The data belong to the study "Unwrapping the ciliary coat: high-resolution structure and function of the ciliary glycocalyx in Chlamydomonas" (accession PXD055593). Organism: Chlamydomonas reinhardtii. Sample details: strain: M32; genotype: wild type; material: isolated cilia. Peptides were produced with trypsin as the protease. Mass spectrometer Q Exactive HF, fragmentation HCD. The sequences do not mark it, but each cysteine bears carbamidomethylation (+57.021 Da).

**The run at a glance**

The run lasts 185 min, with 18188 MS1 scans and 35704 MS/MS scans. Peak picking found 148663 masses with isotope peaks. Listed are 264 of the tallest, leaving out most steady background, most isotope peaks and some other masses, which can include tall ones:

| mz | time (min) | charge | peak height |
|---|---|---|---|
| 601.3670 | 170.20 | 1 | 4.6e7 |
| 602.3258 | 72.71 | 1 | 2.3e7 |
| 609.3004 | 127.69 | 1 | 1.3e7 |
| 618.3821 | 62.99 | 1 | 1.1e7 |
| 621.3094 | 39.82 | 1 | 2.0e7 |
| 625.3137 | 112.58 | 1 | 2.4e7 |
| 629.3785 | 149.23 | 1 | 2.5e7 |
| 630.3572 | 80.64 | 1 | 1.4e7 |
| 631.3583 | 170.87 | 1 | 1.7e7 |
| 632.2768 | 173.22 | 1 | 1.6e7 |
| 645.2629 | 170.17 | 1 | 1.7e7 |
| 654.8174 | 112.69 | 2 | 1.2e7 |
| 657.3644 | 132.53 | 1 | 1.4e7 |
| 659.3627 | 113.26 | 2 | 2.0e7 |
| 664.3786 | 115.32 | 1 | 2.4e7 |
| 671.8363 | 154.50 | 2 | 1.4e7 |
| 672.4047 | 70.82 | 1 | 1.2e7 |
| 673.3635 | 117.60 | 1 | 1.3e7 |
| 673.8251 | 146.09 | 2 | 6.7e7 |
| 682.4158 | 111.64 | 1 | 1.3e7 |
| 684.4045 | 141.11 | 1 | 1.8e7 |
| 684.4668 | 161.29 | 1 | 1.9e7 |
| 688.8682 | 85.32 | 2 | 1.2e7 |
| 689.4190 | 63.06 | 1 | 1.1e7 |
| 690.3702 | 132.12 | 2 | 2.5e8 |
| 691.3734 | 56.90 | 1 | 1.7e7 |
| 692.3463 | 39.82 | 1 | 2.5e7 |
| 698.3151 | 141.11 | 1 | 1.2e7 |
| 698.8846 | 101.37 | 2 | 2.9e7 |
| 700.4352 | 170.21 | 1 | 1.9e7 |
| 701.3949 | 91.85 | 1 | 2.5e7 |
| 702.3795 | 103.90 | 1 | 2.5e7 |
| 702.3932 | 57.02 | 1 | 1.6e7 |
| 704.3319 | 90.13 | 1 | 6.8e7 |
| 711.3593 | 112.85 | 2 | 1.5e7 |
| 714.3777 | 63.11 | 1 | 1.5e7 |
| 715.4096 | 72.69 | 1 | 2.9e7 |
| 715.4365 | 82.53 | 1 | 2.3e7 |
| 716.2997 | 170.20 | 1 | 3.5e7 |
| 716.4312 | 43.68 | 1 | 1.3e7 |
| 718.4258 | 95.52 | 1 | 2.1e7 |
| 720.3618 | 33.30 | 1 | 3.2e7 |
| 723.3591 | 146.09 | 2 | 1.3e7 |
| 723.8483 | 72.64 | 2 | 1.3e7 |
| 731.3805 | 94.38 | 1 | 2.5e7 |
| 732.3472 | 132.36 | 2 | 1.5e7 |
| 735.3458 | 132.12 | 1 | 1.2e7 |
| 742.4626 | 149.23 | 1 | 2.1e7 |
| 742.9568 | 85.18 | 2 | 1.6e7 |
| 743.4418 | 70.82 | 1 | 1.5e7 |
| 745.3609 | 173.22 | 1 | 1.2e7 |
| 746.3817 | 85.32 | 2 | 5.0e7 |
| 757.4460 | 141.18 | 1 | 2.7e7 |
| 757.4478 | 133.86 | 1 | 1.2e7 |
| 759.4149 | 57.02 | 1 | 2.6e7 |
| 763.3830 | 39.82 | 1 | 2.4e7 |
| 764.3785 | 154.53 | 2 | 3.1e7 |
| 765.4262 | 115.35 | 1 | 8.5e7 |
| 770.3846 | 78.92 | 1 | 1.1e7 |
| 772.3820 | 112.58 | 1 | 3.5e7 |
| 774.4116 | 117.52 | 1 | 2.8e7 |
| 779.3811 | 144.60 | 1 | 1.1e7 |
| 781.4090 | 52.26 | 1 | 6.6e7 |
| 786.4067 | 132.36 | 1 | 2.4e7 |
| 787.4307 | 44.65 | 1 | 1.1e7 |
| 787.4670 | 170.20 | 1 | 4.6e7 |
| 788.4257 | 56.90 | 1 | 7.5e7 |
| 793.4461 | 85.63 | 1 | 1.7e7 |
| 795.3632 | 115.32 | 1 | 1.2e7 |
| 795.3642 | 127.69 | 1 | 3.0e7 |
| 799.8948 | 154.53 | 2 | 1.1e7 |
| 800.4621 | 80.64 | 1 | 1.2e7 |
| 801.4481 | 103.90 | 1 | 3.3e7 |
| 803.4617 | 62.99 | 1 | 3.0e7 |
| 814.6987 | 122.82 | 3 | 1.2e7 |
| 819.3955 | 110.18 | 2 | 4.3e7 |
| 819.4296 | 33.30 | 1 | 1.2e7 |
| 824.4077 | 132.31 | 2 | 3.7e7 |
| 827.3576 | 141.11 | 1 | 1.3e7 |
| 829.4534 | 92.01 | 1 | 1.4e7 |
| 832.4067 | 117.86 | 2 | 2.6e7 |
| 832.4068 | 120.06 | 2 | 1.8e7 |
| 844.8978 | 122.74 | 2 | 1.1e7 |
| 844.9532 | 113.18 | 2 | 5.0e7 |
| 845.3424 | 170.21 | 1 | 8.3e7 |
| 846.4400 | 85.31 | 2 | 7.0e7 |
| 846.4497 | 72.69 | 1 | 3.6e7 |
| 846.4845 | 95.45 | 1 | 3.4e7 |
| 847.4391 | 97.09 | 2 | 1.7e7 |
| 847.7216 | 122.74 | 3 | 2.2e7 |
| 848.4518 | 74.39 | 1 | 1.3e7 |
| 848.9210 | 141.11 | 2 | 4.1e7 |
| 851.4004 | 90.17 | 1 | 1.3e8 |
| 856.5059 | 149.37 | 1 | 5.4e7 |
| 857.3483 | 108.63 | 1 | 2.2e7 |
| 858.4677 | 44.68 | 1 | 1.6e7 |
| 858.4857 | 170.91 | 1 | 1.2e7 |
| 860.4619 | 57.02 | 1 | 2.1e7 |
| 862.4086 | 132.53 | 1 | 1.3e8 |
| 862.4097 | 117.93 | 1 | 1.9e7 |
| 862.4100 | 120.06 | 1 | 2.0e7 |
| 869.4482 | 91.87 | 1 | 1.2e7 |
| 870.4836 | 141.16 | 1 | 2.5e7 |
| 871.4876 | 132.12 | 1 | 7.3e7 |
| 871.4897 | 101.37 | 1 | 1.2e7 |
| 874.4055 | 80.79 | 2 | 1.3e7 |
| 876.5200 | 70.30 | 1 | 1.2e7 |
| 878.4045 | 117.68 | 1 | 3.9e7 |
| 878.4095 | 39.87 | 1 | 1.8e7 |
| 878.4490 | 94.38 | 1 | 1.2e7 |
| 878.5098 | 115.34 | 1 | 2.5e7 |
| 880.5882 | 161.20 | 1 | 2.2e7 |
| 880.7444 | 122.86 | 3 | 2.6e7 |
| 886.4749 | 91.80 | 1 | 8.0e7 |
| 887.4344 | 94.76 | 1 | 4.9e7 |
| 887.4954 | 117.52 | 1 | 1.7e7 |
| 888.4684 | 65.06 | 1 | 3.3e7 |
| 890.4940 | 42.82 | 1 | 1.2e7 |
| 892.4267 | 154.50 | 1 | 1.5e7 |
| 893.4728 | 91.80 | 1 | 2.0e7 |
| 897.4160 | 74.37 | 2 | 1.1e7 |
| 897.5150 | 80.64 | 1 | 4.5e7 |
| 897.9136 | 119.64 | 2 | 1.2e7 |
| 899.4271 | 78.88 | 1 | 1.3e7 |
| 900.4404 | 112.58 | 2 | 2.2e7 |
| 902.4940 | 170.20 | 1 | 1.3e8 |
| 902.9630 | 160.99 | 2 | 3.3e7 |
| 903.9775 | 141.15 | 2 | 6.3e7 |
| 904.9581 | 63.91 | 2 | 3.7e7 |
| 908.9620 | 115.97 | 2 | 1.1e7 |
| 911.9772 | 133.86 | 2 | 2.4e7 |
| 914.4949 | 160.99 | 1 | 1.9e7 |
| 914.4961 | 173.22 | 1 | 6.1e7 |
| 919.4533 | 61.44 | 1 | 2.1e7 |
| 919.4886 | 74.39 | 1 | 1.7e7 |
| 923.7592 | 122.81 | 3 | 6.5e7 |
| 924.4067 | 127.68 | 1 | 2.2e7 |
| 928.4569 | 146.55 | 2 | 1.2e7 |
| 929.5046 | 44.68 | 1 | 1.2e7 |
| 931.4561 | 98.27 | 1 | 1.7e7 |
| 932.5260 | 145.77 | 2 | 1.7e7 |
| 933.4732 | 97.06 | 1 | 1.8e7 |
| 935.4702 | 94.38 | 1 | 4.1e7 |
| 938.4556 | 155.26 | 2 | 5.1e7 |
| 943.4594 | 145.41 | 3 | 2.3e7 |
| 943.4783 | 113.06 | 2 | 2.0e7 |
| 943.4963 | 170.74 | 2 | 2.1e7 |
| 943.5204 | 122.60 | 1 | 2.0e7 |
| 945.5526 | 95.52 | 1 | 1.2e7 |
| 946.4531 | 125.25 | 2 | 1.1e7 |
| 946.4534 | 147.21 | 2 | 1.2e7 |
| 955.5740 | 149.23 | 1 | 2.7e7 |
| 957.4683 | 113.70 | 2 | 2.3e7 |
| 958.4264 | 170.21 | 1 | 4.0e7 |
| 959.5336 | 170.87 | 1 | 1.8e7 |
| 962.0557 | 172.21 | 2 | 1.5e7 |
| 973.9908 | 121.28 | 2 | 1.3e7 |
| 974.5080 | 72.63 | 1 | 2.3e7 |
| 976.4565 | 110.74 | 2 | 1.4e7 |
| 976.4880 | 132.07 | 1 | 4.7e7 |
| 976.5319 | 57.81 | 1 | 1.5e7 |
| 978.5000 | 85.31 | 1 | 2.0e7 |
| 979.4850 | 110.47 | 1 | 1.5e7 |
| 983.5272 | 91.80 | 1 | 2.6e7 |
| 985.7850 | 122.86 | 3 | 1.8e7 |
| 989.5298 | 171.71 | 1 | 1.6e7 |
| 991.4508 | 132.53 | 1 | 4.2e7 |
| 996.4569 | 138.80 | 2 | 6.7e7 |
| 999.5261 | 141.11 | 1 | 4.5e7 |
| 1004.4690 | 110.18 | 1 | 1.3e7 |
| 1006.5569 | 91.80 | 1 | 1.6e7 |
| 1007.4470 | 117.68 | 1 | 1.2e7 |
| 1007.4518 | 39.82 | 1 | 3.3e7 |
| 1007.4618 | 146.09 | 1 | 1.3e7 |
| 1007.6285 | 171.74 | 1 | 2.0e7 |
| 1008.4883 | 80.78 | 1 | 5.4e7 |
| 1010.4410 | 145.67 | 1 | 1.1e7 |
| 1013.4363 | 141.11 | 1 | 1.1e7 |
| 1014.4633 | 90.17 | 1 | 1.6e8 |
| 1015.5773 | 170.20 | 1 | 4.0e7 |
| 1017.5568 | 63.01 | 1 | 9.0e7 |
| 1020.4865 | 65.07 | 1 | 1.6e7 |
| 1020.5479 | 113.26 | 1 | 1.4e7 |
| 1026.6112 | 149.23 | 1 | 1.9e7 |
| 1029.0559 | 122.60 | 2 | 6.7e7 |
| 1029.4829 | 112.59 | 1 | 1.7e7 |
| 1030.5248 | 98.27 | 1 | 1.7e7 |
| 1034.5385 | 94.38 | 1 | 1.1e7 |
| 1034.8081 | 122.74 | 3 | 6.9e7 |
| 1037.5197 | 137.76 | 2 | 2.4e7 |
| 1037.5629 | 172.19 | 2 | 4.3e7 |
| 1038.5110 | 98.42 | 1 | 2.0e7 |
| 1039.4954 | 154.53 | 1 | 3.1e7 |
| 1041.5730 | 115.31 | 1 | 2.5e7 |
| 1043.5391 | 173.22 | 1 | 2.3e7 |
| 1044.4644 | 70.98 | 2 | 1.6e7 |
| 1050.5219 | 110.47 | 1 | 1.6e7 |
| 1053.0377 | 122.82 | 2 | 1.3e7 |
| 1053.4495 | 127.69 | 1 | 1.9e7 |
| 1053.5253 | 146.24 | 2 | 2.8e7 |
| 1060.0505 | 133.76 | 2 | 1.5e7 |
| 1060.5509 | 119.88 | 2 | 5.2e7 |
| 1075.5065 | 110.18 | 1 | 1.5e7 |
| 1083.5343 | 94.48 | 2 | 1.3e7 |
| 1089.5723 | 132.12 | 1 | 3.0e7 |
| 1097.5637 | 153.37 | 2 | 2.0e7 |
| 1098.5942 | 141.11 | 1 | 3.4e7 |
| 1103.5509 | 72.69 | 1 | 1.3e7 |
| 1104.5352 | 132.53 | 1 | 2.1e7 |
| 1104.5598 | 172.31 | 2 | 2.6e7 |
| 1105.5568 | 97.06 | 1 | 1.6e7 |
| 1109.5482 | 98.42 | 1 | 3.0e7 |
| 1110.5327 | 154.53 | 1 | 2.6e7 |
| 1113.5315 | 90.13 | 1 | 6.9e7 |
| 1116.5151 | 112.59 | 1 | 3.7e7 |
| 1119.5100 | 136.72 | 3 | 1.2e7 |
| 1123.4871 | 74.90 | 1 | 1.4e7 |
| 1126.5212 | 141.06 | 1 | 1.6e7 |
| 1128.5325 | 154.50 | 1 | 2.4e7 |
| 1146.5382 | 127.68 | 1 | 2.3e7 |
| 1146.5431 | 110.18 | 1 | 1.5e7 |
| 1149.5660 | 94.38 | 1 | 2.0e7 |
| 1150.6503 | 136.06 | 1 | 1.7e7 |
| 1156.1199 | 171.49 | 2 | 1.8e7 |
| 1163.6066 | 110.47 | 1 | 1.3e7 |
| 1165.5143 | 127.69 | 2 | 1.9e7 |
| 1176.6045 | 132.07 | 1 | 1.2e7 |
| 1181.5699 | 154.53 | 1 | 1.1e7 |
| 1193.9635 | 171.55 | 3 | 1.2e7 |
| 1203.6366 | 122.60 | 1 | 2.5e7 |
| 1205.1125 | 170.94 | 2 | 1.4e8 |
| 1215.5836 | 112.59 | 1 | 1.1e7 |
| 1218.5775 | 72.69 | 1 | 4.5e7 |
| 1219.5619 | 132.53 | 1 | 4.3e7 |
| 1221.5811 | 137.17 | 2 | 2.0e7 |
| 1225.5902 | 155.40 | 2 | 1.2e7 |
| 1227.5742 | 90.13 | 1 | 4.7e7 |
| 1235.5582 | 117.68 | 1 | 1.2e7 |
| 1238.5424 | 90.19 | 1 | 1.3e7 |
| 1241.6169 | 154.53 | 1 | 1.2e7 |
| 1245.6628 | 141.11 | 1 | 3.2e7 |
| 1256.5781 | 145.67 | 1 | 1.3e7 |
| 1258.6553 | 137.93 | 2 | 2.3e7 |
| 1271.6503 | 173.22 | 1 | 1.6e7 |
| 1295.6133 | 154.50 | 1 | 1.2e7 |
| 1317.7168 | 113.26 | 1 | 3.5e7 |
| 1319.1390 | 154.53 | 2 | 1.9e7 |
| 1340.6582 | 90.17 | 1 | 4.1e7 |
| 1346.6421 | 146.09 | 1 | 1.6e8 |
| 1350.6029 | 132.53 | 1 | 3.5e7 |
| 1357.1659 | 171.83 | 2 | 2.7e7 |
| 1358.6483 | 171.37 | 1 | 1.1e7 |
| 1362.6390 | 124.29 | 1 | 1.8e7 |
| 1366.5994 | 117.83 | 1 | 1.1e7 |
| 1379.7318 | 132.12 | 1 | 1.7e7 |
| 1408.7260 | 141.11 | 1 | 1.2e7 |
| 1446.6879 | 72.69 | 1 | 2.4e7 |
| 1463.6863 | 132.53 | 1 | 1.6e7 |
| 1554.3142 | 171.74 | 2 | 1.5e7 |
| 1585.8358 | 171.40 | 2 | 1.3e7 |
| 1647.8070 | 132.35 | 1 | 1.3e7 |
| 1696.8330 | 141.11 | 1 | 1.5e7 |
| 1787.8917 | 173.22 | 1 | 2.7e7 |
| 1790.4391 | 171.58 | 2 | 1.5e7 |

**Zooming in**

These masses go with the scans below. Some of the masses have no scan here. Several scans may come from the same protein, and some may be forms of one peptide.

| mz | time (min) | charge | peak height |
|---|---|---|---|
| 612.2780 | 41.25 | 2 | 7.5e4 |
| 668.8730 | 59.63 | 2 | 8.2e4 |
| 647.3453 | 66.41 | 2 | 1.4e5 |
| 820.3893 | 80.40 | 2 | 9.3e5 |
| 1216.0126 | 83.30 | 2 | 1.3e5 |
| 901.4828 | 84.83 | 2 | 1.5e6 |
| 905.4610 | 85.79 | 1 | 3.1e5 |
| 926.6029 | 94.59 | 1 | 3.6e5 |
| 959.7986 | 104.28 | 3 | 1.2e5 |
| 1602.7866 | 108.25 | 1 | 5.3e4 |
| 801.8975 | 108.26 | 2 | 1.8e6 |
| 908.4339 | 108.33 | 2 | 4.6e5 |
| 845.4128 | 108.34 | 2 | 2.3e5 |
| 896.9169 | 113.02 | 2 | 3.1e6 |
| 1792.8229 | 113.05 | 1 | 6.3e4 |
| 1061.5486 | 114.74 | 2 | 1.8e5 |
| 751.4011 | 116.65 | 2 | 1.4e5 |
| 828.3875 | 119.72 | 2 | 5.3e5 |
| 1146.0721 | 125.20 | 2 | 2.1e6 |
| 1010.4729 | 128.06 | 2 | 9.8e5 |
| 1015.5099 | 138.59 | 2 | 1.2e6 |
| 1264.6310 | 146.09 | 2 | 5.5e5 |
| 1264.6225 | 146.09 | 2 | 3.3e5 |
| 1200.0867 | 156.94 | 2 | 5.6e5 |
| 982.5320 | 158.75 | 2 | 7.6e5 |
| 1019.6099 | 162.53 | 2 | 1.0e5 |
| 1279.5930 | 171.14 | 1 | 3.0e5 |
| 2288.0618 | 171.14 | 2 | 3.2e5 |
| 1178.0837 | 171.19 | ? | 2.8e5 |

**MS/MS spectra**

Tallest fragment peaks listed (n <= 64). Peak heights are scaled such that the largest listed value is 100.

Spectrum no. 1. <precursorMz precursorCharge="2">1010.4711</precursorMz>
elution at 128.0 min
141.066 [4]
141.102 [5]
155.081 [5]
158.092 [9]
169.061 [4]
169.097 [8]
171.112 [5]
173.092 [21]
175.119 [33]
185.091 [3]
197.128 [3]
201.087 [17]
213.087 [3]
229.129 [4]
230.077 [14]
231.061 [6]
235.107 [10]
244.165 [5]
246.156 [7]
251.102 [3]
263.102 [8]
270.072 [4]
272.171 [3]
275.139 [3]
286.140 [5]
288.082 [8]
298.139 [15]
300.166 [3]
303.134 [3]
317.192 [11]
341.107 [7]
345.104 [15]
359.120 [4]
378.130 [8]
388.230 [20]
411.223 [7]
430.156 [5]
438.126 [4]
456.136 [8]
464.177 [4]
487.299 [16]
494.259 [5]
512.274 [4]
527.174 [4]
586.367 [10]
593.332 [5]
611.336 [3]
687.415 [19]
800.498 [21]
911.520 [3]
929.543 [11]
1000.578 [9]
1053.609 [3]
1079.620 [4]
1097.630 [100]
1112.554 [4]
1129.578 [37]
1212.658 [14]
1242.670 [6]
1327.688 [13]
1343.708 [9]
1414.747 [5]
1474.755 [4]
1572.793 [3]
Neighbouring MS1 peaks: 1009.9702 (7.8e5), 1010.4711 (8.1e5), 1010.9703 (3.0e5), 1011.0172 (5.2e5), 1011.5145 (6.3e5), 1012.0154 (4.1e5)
Peptide call: AEGGDDFDDPAELTVVAAAR at M+1
Assignment confidence: 99%
Protein: Cilia- and flagella-associated protein 43 (CHLRE_16g691440v5, A0A2K3CWA0)
Peak assignments: y1 175.12, y2 246.16, y3 317.19, y4 388.23, y5 487.30, y6 586.37, y7 687.42, y8 800.50, y9 929.54, y10 1000.58, y11 1097.63, y12 1212.66, y13 1327.69, y14 1474.76, b2 201.09, b5 430.16, y1-NH3 158.09, y2-NH3 229.13, y3-NH3 300.17, y11-H2O 1079.62, b6-H2O 527.17, a2 173.09, internal PA-CO 141.10, internal PA 169.10, internal VA 171.11, internal DP-CO 185.09, internal DP 213.09, internal GGD 230.08, internal DD 231.06, internal DF-CO 235.11, internal DF 263.10, internal GDD 288.08, internal PAE 298.14, internal GGDD 345.10, internal EGGD 359.12, internal DDF 378.13, internal PAEL 411.22, internal PAELT 512.27, internal PAELTV 611.34

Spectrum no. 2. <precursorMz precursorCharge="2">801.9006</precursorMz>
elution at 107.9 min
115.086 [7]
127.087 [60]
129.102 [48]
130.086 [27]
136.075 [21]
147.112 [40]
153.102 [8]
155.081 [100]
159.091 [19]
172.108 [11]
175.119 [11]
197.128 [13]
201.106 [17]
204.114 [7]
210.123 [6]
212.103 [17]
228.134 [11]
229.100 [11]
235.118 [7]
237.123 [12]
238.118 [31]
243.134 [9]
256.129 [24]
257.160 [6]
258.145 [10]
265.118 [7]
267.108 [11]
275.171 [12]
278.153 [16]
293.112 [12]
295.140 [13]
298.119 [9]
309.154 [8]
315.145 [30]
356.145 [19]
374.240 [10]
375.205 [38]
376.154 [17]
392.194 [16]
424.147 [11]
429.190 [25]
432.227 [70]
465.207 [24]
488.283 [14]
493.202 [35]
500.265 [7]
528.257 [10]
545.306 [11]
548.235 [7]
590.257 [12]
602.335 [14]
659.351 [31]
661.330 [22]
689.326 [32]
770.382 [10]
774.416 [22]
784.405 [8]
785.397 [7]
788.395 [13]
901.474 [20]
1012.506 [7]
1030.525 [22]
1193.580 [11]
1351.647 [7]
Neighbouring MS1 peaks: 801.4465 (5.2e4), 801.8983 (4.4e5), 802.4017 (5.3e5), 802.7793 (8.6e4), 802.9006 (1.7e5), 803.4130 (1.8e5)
Peptide call: PGPGTYELEGGLGPMK
Assignment confidence: 99%
Protein: Uncharacterized protein (CHLRE_06g261900v5, A8HXB8)
Peak assignments: y1 147.11, y2 278.15, y3 375.21, y4 432.23, y5 545.31, y6 602.34, y7 659.35, y8 788.40, y9 901.47, y10 1030.53, y11 1193.58, y13 1351.65, b2 155.08, b4 309.15, y1-H2O 129.10, y1-NH3 130.09, y8-H2O 770.38, y10-H2O 1012.51, b5-H2O 392.19, a2 127.09, internal PM-CO 201.11, internal GPG 212.10, internal GGL 228.13, internal PM 229.10, internal TY-CO 237.12, internal PGT-H2O 238.12, internal EL 243.13, internal PGT 256.13, internal TY 265.12, internal YE 293.11, internal PGTYE 548.24, imm(Y) 136.08

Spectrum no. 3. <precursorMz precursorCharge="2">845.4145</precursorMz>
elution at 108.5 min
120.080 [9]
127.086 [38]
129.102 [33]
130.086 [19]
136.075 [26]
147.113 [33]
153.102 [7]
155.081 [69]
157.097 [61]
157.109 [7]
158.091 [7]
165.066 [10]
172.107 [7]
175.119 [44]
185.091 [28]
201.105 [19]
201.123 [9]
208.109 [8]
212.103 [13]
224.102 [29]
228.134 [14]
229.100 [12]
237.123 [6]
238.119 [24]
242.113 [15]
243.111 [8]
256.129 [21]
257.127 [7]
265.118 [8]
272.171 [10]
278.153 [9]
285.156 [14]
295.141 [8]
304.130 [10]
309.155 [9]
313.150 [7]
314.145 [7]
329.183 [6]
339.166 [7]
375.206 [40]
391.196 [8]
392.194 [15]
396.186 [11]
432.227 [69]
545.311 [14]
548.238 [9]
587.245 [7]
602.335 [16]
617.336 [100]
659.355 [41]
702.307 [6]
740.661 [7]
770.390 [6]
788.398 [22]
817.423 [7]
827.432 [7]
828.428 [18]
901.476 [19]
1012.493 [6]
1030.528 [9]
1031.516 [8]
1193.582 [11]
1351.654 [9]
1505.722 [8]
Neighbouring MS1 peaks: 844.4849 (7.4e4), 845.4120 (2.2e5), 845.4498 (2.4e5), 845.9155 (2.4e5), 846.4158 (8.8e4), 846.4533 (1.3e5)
Compared with scan 2, the neutral mass is about 87.03 Da heavier. Shared peaks include that scan's y5, y6, y7, y8, y9, y10, y11 and y13. Moved by the same mass: scan 2's b2 to 242.11 (b3 here), b4 to 396.19 (b5 here).
Peptide call: SPGPGTYELEGGLGPMK
Assignment confidence: 99%
Protein: Uncharacterized protein (CHLRE_06g261900v5, A8HXB8)
Peak assignments: y1 147.11, y2 278.15, y3 375.21, y4 432.23, y5 545.31, y6 602.34, y7 659.36, y8 788.40, y9 901.48, y10 1030.53, y11 1193.58, y13 1351.65, y15 1505.72, b2 185.09, b3 242.11, b4 339.17, b5 396.19, y1-H2O 129.10, y1-NH3 130.09, y8-H2O 770.39, b3-H2O 224.10, a2 157.10, internal PG-CO 127.09, internal PG 155.08, internal PM-CO 201.11, internal GPG 212.10, internal GGL 228.13, internal PM 229.10, internal TY-CO 237.12, internal PGT-H2O 238.12, internal PGT 256.13, internal TY 265.12, internal GGLG 285.16, internal PGPG 309.16, internal GPGT 313.15, internal PGTYE 548.24, imm(Y) 136.08

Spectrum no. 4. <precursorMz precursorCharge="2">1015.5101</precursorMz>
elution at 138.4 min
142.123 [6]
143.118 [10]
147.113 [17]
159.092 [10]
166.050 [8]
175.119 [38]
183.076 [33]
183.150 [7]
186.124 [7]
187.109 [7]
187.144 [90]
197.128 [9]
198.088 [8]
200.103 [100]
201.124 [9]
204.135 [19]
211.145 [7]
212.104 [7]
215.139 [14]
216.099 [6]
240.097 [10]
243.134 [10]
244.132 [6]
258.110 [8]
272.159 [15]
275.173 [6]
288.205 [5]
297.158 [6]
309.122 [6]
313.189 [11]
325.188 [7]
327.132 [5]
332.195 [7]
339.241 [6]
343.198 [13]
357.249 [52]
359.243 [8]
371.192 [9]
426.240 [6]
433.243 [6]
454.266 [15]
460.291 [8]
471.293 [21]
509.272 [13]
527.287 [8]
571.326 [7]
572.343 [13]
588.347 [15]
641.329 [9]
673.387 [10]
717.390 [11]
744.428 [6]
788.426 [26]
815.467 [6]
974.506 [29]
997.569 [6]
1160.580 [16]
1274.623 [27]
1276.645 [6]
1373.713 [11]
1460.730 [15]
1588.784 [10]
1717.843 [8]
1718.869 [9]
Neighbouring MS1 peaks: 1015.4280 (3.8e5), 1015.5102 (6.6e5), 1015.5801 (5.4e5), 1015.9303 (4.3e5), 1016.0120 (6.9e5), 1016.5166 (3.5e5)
Peptide call: AQIEQSVNWWAEQTAIR
Assignment confidence: 99%
Protein: Flagellar protofilament ribbon protein (RIB43a, Q9M6B0)
Peak assignments: y1 175.12, y2 288.21, y3 359.24, y4 460.29, y5 588.35, y6 717.39, y7 788.43, y8 974.51, y9 1160.58, y10 1274.62, y11 1373.71, y12 1460.73, y13 1588.78, y14 1717.84, b2 200.10, b3 313.19, y5-NH3 571.33, b2-NH3 183.08, internal SV 187.11, internal QS-H2O 198.09, internal IE-CO 215.14, internal QS 216.10, internal EQ-H2O 240.10, internal IE 243.13, internal EQ 258.11, internal QIE 371.19, imm(W) 159.09

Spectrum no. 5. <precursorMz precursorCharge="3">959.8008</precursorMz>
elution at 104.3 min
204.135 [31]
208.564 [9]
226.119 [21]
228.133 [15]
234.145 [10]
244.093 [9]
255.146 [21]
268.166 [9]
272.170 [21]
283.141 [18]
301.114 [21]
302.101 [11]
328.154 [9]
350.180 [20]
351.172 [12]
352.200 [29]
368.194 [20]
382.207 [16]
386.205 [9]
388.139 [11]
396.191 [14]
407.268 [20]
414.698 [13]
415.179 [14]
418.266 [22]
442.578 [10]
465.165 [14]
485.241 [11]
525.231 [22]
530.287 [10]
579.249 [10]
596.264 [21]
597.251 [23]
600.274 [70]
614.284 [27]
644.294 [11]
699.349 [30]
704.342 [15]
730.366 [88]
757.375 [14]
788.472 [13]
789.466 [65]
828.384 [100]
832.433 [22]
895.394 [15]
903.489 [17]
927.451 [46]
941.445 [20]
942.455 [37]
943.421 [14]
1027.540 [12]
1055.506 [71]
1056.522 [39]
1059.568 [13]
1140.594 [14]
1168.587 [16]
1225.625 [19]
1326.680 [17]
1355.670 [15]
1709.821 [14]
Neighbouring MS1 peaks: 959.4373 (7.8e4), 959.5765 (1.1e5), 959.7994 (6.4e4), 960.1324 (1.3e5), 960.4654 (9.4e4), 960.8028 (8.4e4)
Peptide call: RAEQDVEVQIGEYDADVGAKEEELGK
Assignment confidence: 99%
Protein: Dynein regulatory complex protein 10 (DRC10, A8J0N6)
Peak assignments: y2 204.14, y6 704.34, y7 832.43, y8 903.49, y10 1059.57, y10 2+ 530.29, y16 1709.82, b4 485.24, b5 600.27, b6 699.35, b6 2+ 350.18, b7 828.38, b7 2+ 414.70, b8 927.45, b9 1055.51, b10 1168.59, b11 1225.63, a10 1140.59, internal VGA 228.13, internal GAKE 386.21, internal GEYD 465.17

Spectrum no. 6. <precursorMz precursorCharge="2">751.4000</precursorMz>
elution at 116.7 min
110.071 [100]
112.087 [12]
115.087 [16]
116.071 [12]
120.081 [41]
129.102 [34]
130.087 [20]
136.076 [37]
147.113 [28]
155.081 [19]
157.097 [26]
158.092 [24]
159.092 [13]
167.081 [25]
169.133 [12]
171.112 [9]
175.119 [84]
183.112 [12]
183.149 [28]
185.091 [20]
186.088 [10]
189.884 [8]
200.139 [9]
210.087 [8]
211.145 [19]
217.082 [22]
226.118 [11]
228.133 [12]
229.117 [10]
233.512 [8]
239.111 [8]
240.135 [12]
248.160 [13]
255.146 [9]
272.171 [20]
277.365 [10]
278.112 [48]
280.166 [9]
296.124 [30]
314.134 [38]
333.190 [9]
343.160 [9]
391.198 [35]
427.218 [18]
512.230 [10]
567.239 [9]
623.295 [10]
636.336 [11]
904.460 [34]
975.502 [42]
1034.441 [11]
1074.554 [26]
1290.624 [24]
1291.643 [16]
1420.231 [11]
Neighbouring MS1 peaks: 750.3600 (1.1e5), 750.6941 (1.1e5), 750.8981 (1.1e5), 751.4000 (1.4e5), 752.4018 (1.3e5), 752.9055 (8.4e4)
Peptide call: LPSEVAGAGSWLGTR at M+1
Assignment confidence: 85%
Protein: Right handed beta helix domain-containing protein (CHLRE_17g731500v5, A0A2K3CR08)
Peak assignments: y1 175.12, y3 333.19, y9 904.46, y10 975.50, y11 1074.55, y13 1290.62, b2 211.15, b4 427.22, y1-NH3 158.09, b3-H2O 280.17, b7-H2O 636.34, a2 183.15, internal GAG 186.09, internal VAG 228.13, internal PSE-H2O 296.12, internal PSE 314.13, imm(R-NH3) 112.09, imm(W) 159.09

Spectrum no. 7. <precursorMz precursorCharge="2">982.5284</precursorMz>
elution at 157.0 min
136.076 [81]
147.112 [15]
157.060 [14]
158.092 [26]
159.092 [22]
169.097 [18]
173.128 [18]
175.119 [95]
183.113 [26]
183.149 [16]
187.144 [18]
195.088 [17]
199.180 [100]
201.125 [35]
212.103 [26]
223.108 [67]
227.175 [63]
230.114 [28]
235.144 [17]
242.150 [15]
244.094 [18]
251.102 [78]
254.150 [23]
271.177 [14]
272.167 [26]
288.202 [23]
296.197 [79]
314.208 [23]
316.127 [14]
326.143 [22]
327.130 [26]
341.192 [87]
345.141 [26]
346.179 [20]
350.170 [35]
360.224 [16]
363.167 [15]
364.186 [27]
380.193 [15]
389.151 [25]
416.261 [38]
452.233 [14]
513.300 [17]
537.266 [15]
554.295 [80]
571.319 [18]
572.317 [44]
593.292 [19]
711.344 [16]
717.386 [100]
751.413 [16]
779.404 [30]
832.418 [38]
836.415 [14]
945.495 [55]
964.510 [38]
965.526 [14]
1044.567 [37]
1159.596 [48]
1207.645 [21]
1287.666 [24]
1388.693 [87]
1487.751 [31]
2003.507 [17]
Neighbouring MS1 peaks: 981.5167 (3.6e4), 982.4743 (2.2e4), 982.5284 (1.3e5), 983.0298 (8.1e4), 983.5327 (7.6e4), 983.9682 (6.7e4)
Peptide call: LISYVTQDVLDTAEQLR
Assignment confidence: 99%
Protein: Dynein regulatory complex protein 10 (DRC10, A8J0N6)
Peak assignments: y1 175.12, y2 288.20, y3 416.26, y6 717.39, y7 832.42, y8 945.50, y9 1044.57, y10 1159.60, y11 1287.67, y12 1388.69, y13 1487.75, b2 227.18, b3 314.21, y1-NH3 158.09, y2-NH3 271.18, b3-H2O 296.20, a2 199.18, internal TQ-H2O 212.10, internal SY-CO 223.11, internal TQ 230.11, internal QL 242.15, internal QD 244.09, internal SY 251.10, internal TQD-H2O 327.13, internal TQD 345.14, internal SYV 350.17, internal ISY 364.19, imm(Y) 136.08

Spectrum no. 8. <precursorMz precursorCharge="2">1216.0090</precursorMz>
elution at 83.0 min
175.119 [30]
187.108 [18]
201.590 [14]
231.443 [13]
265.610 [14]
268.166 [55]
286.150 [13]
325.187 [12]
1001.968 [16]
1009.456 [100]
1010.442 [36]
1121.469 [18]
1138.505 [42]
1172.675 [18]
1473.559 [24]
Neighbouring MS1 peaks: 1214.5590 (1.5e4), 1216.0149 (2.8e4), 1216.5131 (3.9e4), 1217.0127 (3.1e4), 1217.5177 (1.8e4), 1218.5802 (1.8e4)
Peptide call: VSVVGGDDDGGGYDEPGGGYGSMQR
Assignment confidence: 60%
Protein: Intraflagellar transport protein 25 (IFT25, B8LIX8), if the peptide is right
Peak assignments: y1 175.12, y10 1009.46, y11 1138.51, b2 187.11, y2-NH3 286.15, y11-NH3 1121.47, b3-H2O 268.17

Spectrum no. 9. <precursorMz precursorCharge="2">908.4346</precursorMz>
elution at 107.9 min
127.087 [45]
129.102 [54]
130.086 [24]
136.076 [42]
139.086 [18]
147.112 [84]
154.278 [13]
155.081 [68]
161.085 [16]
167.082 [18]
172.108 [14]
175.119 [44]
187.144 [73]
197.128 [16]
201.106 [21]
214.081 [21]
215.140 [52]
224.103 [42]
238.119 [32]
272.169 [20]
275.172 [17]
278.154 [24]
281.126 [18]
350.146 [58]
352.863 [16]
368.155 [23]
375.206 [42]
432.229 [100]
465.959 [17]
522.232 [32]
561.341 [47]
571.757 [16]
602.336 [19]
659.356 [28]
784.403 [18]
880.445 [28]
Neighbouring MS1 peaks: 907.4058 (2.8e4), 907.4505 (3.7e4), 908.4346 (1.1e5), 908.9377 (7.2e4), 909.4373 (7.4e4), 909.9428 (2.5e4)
Peptide call: S(-h2o)GSPGPGTYELEGGLGPMK
Assignment confidence: 40%
Other candidates: SGS(-h2o)PGPGTYELEGGLGPMK [40%]
Protein: Uncharacterized protein (CHLRE_06g261900v5, A8HXB8), if the peptide is right
Peak assignments for the leading candidate: y1 147.11, y2 278.15, y3 375.21, y4 432.23, y6 602.34, y7 659.36, b3 214.08, b5 368.16, b7 522.23, y1-H2O 129.10, y1-NH3 130.09, b5-H2O 350.15, internal PG-CO 127.09, internal PG 155.08, imm(Y) 136.08

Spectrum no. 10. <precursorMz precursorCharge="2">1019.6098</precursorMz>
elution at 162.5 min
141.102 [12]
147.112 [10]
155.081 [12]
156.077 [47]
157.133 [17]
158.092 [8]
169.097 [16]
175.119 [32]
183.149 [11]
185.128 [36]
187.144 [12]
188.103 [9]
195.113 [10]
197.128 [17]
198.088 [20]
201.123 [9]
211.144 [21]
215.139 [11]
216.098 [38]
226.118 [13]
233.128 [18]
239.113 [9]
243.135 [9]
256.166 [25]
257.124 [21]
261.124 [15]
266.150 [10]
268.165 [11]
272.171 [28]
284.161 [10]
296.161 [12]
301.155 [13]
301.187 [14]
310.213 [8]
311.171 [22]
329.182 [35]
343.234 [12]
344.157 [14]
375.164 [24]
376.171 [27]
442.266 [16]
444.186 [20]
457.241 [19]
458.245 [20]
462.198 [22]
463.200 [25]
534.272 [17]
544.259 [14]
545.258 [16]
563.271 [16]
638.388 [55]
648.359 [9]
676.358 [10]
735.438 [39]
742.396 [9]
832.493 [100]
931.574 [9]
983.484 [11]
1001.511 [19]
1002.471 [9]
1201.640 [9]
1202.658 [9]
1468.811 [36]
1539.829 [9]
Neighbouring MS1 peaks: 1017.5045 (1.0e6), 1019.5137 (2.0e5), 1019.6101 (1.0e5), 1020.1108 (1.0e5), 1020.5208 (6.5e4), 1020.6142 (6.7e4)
Peptide call: NTLLLDAGPLVVPPPPTPVK
Assignment confidence: 90%
Protein: TIR domain-containing protein (CHLRE_02g103800v5, A0A2K3E2G5)
Peak assignments: y1 147.11, y3 343.23, y6 638.39, y7 735.44, y8 832.49, b2 216.10, b3 329.18, b4 442.27, b2-H2O 198.09, b3-H2O 311.17, a2 188.10, a3 301.19, internal AGP 226.12, internal GPL 268.17, internal PPT 296.16, internal PLV 310.21

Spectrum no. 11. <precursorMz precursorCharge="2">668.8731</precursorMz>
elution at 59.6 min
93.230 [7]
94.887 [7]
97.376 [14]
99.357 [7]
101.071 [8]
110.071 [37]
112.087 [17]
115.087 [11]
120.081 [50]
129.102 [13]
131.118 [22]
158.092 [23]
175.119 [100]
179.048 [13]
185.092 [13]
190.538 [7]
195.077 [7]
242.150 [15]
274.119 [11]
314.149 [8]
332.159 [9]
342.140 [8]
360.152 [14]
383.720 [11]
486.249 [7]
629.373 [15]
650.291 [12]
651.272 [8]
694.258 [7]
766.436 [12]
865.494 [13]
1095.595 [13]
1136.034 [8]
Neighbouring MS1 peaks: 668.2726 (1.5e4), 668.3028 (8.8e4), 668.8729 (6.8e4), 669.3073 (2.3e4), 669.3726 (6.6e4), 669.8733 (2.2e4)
Peptide call: LQTEVHQVNIR
Assignment confidence: 99%
Protein: Intraflagellar transport protein 25 (IFT25, B8LIX8)
Peak assignments: y1 175.12, y5 629.37, y6 766.44, y6 2+ 383.72, y7 865.49, y9 1095.60, b2 242.15, y1-NH3 158.09, imm(Q) 101.07, imm(H) 110.07, imm(R-NH3) 112.09

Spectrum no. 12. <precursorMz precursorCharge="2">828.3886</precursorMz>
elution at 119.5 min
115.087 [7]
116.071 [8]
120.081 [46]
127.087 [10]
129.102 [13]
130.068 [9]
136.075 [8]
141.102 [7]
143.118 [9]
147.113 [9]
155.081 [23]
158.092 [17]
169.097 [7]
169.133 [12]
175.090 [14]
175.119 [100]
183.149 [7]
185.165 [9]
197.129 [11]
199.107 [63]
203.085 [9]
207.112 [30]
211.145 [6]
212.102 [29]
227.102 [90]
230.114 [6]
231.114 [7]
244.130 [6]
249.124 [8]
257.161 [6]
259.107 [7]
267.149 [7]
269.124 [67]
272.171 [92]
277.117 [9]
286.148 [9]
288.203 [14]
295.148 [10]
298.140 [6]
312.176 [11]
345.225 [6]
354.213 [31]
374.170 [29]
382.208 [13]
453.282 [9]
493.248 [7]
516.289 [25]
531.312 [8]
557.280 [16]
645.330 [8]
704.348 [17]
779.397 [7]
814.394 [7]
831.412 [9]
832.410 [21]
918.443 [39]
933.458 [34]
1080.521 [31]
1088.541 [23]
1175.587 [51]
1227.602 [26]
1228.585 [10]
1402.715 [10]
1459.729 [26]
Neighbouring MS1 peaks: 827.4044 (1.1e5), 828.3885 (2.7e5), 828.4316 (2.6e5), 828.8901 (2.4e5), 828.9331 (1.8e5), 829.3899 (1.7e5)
Peptide call: MAPEFFTQFGTSHR
Assignment confidence: 99%
Protein: Flagellar protofilament ribbon protein (RIB43a, Q9M6B0)
Peak assignments: y1 175.12, y2 312.18, y5 557.28, y6 704.35, y7 832.41, y8 933.46, y9 1080.52, y10 1227.60, b2 203.09, y1-NH3 158.09, y2-NH3 295.15, y7-H2O 814.39, a2 175.09, internal APE 298.14, internal PEF 374.17, imm(F) 120.08
Probable co-eluting peptide: VPGGGISGISWEGNGLR, charge 2, m/z 828.43; its peaks: b2 197.13, y2 288.20, y3 345.23, y5 516.29, y6 645.33, y7 831.41, y8 918.44, y10 1088.54, y11 1175.59, y14 1402.72, y15 1459.73

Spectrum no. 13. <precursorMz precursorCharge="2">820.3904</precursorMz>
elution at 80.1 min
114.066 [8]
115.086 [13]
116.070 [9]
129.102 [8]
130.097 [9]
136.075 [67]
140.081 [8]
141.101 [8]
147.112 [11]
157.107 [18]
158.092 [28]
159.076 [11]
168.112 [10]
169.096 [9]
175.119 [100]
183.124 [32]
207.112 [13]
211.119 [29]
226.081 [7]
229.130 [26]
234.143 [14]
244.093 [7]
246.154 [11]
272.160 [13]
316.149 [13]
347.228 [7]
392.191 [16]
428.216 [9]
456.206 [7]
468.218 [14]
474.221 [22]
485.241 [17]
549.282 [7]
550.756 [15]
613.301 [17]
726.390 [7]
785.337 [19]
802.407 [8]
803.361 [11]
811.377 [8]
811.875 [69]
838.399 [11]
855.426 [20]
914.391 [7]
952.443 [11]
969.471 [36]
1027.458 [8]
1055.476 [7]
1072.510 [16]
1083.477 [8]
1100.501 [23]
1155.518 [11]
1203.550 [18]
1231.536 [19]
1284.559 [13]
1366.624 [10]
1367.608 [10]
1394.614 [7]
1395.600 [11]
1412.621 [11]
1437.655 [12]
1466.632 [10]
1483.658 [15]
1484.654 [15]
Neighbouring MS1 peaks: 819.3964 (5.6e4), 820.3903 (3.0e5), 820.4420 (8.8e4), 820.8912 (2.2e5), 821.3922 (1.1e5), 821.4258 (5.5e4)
Peptide call: RAQEQLENMMYAR
Assignment confidence: 99%
Protein: Flagellar protofilament ribbon protein (RIB43a, Q9M6B0)
Peak assignments: y1 175.12, y2 246.15, y6 785.34, y7 914.39, y8 1027.46, y9 1155.52, y10 1284.56, y11 1412.62, y12 1483.66, b4 485.24, b5 613.30, b6 726.39, b7 855.43, b7 2+ 428.22, b8 969.47, b9 1100.50, b9 2+ 550.76, b10 1231.54, b11 1394.61, y1-H2O 157.11, y1-NH3 158.09, y2-NH3 229.13, y3-NH3 392.19, y11-NH3 1395.60, y12-NH3 1466.63, b2-NH3 211.12, b4-NH3 468.22, b7-NH3 838.40, b8-NH3 952.44, b9-NH3 1083.48, a9 1072.51, a10 1203.55, precursor-H2O 2+ 811.38, precursor-NH3 2+ 811.88, internal EN-H2O 226.08, internal EN 244.09, imm(Y) 136.08, y12 isotope 1484.65

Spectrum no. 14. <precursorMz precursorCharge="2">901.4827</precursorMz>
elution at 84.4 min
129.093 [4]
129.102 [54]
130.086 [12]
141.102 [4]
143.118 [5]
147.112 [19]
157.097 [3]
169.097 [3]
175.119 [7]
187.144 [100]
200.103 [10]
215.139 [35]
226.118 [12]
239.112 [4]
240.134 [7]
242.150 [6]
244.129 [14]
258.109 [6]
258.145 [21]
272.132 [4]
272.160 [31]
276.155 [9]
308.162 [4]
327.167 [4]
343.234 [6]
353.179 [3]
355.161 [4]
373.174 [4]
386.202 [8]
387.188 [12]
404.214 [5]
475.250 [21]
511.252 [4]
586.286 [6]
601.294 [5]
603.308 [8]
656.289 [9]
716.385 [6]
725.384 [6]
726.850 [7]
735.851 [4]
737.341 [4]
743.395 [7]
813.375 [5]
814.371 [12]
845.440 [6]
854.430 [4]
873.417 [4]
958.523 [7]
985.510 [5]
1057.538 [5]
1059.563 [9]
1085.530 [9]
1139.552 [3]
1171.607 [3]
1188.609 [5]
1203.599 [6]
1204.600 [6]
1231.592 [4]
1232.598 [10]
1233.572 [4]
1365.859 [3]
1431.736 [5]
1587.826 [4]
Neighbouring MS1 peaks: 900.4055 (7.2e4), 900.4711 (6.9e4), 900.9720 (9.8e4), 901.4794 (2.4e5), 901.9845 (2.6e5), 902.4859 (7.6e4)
Peptide call: TIGVDKETLELQAQEK
Assignment confidence: 99%
Protein: Flagellar protofilament ribbon protein (RIB43a, Q9M6B0)
Peak assignments: y1 147.11, y2 276.16, y3 404.21, y4 475.25, y5 603.31, y6 716.39, y7 845.44, y8 958.52, y9 1059.56, y10 1188.61, y12 1431.74, y14 1587.83, b2 215.14, b3 272.16, b7 743.40, y1-H2O 129.10, y1-NH3 130.09, y2-H2O 258.15, y3-H2O 386.20, y3-NH3 387.19, y5-NH3 586.29, b7-H2O 725.38, a2 187.14, internal GV 157.10, internal QA 200.10, internal LQ 242.15, internal DK 244.13, internal QE 258.11, internal DKE-H2O 355.16, internal DKE 373.17

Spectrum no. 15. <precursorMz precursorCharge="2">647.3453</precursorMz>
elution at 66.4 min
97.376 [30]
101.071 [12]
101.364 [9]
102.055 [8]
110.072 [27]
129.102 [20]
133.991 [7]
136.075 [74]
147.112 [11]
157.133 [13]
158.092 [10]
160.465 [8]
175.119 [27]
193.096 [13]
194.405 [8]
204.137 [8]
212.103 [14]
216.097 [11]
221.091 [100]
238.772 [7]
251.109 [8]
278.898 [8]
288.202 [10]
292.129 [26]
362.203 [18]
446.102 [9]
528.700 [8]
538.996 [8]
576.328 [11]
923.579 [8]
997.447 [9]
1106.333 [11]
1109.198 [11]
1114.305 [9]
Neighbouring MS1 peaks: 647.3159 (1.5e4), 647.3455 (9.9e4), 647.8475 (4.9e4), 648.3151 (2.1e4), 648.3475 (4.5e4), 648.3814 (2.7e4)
Peptide call: YGAIGQQTLSQK
Assignment confidence: 75%
Protein: Uncharacterized protein (CHLRE_06g261900v5, A8HXB8), if the peptide is right
Peak assignments: y1 147.11, y3 362.20, y5 576.33, b2 221.09, b3 292.13, y1-H2O 129.10, a2 193.10, internal SQ 216.10, imm(Q) 101.07, imm(Y) 136.08

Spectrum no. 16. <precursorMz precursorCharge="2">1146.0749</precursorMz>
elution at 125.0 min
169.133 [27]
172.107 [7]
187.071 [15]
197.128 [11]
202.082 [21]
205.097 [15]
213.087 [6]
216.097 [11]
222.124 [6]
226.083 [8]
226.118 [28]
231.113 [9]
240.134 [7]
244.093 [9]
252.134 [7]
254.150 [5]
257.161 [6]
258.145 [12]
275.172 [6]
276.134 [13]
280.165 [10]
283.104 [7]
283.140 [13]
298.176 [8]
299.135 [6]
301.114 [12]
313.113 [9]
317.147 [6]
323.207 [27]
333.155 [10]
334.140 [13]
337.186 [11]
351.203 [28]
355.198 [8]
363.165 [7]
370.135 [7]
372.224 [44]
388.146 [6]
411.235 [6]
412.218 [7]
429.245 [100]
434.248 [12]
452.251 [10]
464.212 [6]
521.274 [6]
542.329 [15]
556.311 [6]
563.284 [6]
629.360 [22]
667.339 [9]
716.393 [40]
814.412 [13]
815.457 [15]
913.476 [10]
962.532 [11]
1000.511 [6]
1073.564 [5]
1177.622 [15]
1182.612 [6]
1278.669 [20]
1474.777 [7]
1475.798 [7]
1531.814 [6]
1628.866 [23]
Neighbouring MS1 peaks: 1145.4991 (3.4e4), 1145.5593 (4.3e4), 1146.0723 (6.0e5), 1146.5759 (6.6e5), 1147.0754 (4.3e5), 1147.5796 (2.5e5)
Peptide call: GAFGENSPGPVTSQFVSSIGPQK
Assignment confidence: 99%
Protein: Uncharacterized protein (CHLRE_06g261900v5, A8HXB8)
Peak assignments: y2 275.17, y3 372.22, y4 429.25, y5 542.33, y6 629.36, y7 716.39, y8 815.46, y9 962.53, y11 1177.62, y12 1278.67, y14 1474.78, y15 1531.81, y16 1628.87, b3 276.13, b4 333.16, y2-H2O 257.16, y2-NH3 258.15, y3-NH3 355.20, y4-H2O 411.24, y4-NH3 412.22, y10-NH3 1073.56, internal PV-CO 169.13, internal GE 187.07, internal PV 197.13, internal NS 202.08, internal FG 205.10, internal SQ 216.10, internal EN-H2O 226.08, internal PQ 226.12, internal EN 244.09, internal PGP 252.13, internal GPV 254.15, internal PVT-H2O 280.17, internal GEN-H2O 283.10, internal GPQ 283.14, internal PVT 298.18, internal NSP 299.14, internal GEN 301.11, internal TSQ 317.15, internal FGE 334.14, internal PGPV 351.20, internal SQF 363.17, internal GENS 388.15, internal PGPVT 452.25, internal TSQF 464.21

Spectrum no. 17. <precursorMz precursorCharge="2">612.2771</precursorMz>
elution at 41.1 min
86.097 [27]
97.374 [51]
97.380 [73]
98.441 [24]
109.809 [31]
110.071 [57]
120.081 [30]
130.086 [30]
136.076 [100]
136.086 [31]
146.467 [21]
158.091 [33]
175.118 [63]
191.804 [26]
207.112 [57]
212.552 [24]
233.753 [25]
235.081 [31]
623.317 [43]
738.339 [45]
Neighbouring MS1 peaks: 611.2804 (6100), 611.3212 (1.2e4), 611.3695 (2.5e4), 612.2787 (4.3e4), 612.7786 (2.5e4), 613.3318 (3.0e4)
Peptide call: AYNHDTEAFR
Assignment confidence: 80%
Protein: Flagellar protofilament ribbon protein (RIB43a, Q9M6B0), if the peptide is right
Peak assignments: y1 175.12, y5 623.32, y6 738.34, y1-NH3 158.09, a2 207.11, imm(H) 110.07, imm(F) 120.08, imm(Y) 136.08

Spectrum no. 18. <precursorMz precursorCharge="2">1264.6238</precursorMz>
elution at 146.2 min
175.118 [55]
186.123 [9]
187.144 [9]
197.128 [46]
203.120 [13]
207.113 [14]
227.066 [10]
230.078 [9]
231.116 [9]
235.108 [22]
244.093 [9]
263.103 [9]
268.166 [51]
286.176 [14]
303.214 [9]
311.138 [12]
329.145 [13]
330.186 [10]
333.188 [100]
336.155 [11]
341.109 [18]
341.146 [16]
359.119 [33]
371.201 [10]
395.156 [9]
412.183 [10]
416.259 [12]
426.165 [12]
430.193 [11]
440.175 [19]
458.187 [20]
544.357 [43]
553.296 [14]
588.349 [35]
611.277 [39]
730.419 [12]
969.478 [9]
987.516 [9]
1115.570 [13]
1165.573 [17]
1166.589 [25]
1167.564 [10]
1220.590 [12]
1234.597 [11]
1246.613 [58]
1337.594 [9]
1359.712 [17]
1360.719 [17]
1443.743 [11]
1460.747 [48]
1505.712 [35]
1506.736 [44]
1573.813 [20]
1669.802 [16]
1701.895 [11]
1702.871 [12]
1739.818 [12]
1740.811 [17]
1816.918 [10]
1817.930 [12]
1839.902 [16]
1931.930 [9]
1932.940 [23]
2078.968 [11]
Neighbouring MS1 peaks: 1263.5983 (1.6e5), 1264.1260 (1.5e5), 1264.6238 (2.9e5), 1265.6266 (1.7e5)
Peptide call: LTAYFDDQ(deam)LTLMQQEADQIRK
Assignment confidence: 50%
Other candidates: LTAYFDDQLTLMQQEADQIRK at M+1 [45%]
Protein: Flagellar protofilament ribbon protein (RIB43a, Q9M6B0)
Peak assignments for the leading candidate: y2 303.21, y4 544.36, y6 730.42, y8 987.52, y9 1115.57, y10 1246.61, y11 1359.71, y12 1460.75, y13 1573.81, y14 1702.87, y15 1817.93, y16 1932.94, b3 286.18, b14 1669.80, y12-NH3 1443.74, b2-H2O 197.13, b3-H2O 268.17, a2 187.14, internal QEA 329.15, internal TAY 336.16, internal YFD 426.17, y11 isotope 1360.72

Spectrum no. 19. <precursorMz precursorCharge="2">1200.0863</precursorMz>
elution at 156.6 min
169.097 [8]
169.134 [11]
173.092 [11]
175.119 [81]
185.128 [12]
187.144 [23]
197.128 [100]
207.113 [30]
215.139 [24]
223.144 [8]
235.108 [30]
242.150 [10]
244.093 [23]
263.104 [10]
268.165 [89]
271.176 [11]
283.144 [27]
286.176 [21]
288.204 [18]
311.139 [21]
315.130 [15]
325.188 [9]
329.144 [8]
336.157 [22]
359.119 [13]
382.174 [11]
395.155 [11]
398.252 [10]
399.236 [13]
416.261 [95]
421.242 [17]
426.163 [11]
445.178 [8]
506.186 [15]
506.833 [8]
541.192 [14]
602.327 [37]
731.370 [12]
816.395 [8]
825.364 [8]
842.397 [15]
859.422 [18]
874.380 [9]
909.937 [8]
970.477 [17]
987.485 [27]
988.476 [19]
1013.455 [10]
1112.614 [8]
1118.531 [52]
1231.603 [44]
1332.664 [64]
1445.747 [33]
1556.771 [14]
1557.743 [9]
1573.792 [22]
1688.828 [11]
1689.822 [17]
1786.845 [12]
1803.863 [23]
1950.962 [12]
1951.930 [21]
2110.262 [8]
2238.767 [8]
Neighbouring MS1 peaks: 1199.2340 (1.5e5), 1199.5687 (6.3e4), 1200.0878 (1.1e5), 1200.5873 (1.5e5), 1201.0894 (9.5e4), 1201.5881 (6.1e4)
Peptide call: LTAYFDDQLTLMQQEADQIR
Assignment confidence: 99%
Protein: Flagellar protofilament ribbon protein (RIB43a, Q9M6B0)
Peak assignments: y1 175.12, y2 288.20, y3 416.26, y5 602.33, y6 731.37, y7 859.42, y8 987.49, y9 1118.53, y10 1231.60, y11 1332.66, y12 1445.75, y13 1573.79, y14 1688.83, y15 1803.86, b2 215.14, b3 286.18, y2-NH3 271.18, y3-H2O 398.25, y3-NH3 399.24, y7-NH3 842.40, y13-NH3 1556.77, y15-NH3 1786.85, b2-H2O 197.13, b3-H2O 268.17, a2 187.14, internal TA 173.09, internal AY-CO 207.11, internal AY 235.11, internal QL 242.15, internal DQ 244.09, internal FD 263.10, internal YF-CO 283.14, internal YF 311.14, internal ADQ 315.13, internal QEA 329.14, internal TAY 336.16, internal DDQ 359.12, internal AYF 382.17, internal YFD 426.16, internal FDDQ 506.19, internal YFDD 541.19, y14 isotope 1689.82

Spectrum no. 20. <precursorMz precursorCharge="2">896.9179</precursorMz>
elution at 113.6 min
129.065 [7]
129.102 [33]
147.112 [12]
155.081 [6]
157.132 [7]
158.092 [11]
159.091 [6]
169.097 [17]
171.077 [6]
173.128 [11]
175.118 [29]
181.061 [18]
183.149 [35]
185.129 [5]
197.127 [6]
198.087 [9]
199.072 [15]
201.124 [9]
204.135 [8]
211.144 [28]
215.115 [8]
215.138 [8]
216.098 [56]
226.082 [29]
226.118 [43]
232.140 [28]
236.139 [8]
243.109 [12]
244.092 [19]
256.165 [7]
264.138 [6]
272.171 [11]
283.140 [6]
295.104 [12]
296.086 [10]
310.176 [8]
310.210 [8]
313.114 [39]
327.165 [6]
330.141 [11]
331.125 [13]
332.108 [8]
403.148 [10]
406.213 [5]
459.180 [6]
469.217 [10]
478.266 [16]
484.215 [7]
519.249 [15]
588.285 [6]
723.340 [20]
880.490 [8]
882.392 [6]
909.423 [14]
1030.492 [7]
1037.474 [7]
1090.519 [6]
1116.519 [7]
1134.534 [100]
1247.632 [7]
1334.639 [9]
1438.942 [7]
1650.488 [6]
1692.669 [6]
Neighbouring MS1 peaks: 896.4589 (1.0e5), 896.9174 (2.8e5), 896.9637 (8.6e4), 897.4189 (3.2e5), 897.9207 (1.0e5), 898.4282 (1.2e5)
Peptide call: SQNESLPQWGFGTEGR
Assignment confidence: 99%
Protein: Uncharacterized protein (CHLRE_06g261900v5, A8HXB8)
Peak assignments: y1 175.12, y2 232.14, y5 519.25, y7 723.34, y8 909.42, y9 1037.47, y10 1134.53, y11 1247.63, y12 1334.64, b2 216.10, b3 330.14, b4 459.18, y1-NH3 158.09, y2-NH3 215.12, y10-H2O 1116.52, b2-H2O 198.09, b2-NH3 199.07, b3-NH3 313.11, internal SL-CO 173.13, internal LP-CO 183.15, internal SL 201.12, internal LP 211.14, internal NE-H2O 226.08, internal PQ 226.12, internal QN 243.11, internal NE 244.09, internal NES 331.13, internal PQWG 469.22, imm(W) 159.09

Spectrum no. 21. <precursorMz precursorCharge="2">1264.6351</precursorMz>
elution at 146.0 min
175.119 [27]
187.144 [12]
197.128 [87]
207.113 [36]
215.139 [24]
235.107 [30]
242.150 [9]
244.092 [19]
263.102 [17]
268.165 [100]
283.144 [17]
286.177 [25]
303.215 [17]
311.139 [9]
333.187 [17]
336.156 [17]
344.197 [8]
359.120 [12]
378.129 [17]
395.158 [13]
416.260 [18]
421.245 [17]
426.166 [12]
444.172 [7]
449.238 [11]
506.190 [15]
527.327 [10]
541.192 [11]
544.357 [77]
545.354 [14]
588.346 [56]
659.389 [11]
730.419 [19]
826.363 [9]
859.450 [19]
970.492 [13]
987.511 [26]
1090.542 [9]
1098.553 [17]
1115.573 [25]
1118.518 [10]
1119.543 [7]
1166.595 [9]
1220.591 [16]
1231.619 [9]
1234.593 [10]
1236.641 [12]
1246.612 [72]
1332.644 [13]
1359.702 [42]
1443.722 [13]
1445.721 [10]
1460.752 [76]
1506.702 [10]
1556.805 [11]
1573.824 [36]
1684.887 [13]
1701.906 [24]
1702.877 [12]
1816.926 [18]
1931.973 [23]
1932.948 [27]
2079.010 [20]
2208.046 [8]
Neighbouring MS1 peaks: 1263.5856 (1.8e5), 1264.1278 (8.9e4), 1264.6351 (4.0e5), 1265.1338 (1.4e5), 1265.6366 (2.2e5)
Peptide call: LTAYFDDQLTLMQQEADQIRK at M+1
Assignment confidence: 99%
Protein: Flagellar protofilament ribbon protein (RIB43a, Q9M6B0)
Peak assignments: y2 303.22, y4 544.36, y5 659.39, y6 730.42, y7 859.45, y8 987.51, y9 1115.57, y10 1246.61, y11 1359.70, y12 1460.75, y13 1573.82, y14 1701.91, y15 1816.93, y16 1931.97, y17 2079.01, b2 215.14, b3 286.18, b4 449.24, b7 826.36, y4-NH3 527.33, y8-NH3 970.49, y9-NH3 1098.55, y12-NH3 1443.72, y13-NH3 1556.81, y14-NH3 1684.89, b2-H2O 197.13, b3-H2O 268.17, b19-NH3 2208.05, a2 187.14, a4 421.25, internal AY-CO 207.11, internal AY 235.11, internal QL 242.15, internal DQ 244.09, internal FD 263.10, internal YF-CO 283.14, internal YF 311.14, internal TAY 336.16, internal DDQ 359.12, internal FDD 378.13, internal YFD 426.17, internal QEAD 444.17, internal FDDQ 506.19, internal YFDD 541.19

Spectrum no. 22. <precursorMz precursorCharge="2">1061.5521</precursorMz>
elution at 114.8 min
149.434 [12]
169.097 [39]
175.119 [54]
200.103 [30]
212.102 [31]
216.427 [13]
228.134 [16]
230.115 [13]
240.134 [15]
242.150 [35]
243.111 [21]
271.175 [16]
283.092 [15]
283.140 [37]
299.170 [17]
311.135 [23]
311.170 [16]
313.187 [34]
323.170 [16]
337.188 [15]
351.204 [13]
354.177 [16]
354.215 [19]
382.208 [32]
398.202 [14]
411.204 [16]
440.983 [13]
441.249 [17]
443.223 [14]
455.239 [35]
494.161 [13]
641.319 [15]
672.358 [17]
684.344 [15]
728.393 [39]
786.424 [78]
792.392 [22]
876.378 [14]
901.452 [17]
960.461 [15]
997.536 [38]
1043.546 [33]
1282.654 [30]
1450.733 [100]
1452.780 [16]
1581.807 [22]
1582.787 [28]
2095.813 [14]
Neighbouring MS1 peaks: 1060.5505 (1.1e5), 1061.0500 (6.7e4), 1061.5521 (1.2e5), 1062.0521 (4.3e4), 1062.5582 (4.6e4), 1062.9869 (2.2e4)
Peptide call: LQAAGVMPAPNAVDGAAAAAAAGR at M+1
Assignment confidence: 90%
Protein: Right handed beta helix domain-containing protein (CHLRE_17g731500v5, A0A2K3CR08)
Peak assignments: y1 175.12, y10 786.42, y11 901.45, y15 1282.65, y17 1450.73, y18 1581.81, b2 242.15, b3 313.19, b5 441.25, internal AAG 200.10, internal AGV 228.13, internal APN 283.14, internal AAGV 299.17, internal APNA 354.18, internal PNAV 382.21

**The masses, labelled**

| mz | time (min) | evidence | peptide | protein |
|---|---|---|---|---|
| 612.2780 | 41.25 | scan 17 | AYNHDTEAFR (uncertain) | RIB43a, if the peptide is right |
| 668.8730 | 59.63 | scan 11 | LQTEVHQVNIR | IFT25 |
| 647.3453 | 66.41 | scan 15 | YGAIGQQTLSQK (uncertain) | Uncharacterized protein (A8HXB8), if the peptide is right |
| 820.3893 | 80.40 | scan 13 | RAQEQLENMMYAR | RIB43a |
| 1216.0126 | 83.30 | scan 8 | VSVVGGDDDGGGYDEPGGGYGSMQR (uncertain) | IFT25, if the peptide is right |
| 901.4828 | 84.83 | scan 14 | TIGVDKETLELQAQEK | RIB43a |
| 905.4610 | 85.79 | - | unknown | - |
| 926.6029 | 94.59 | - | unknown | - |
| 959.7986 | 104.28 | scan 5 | RAEQDVEVQIGEYDADVGAKEEELGK | DRC10 |
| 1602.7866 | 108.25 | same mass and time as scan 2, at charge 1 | PGPGTYELEGGLGPMK | Uncharacterized protein (A8HXB8) |
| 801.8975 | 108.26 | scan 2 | PGPGTYELEGGLGPMK | Uncharacterized protein (A8HXB8) |
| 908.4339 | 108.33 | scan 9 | S(-h2o)GSPGPGTYELEGGLGPMK (only a guess) | Uncharacterized protein (A8HXB8), if the peptide is right |
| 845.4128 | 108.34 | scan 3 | SPGPGTYELEGGLGPMK | Uncharacterized protein (A8HXB8) |
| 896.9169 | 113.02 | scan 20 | SQNESLPQWGFGTEGR | Uncharacterized protein (A8HXB8) |
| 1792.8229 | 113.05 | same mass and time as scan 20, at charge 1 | SQNESLPQWGFGTEGR | Uncharacterized protein (A8HXB8) |
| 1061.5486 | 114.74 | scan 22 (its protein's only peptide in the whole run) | LQAAGVMPAPNAVDGAAAAAAAGR at M+1 | Right handed beta helix domain-containing protein (A0A2K3CR08) (rests on one peptide) |
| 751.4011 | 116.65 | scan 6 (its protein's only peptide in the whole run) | LPSEVAGAGSWLGTR at M+1 | Right handed beta helix domain-containing protein (A0A2K3CR08) (rests on one peptide) |
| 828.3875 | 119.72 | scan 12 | MAPEFFTQFGTSHR | RIB43a |
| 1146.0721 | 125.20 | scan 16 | GAFGENSPGPVTSQFVSSIGPQK | Uncharacterized protein (A8HXB8) |
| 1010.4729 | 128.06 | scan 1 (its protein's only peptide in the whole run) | AEGGDDFDDPAELTVVAAAR at M+1 | Cilia- and flagella-associated protein 43 (A0A2K3CWA0) (rests on one peptide) |
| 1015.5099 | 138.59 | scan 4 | AQIEQSVNWWAEQTAIR | RIB43a |
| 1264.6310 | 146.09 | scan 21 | LTAYFDDQLTLMQQEADQIRK at M+1 | RIB43a |
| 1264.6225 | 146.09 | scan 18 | LTAYFDDQ(deam)LTLMQQEADQIRK (uncertain) | RIB43a |
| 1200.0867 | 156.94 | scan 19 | LTAYFDDQLTLMQQEADQIR | RIB43a |
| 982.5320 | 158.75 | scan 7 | LISYVTQDVLDTAEQLR | DRC10 |
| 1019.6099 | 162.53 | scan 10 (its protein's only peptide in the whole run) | NTLLLDAGPLVVPPPPTPVK | TIR domain-containing protein (A0A2K3E2G5) (rests on one peptide) |
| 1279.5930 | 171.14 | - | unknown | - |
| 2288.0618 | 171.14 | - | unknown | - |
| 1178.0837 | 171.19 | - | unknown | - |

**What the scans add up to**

- Scans 2, 3, 16 and 20: 4 peptides of Uncharacterized protein (CHLRE_06g261900v5, A8HXB8). These scans cover residues 21-36, 97-113 and 242-264 of its 297 residues. Scans 9 and 15 may belong here too.
- Scans 4, 12, 13, 14, 18, 19 and 21: 6 peptides of Flagellar protofilament ribbon protein (RIB43a, Q9M6B0). These scans cover residues 26-41, 58-78, 144-160, 289-301 and 354-367 of its 367 residues. Scan 17 may belong here too.
- Scans 5 and 7: 2 peptides of Dynein regulatory complex protein 10 (DRC10, A8J0N6). These scans cover residues 22-38 and 244-269 of its 356 residues.
- Scans 6 and 22: 2 peptides of Right handed beta helix domain-containing protein (CHLRE_17g731500v5, A0A2K3CR08). These scans cover residues 185-208 and 665-679 of its 710 residues.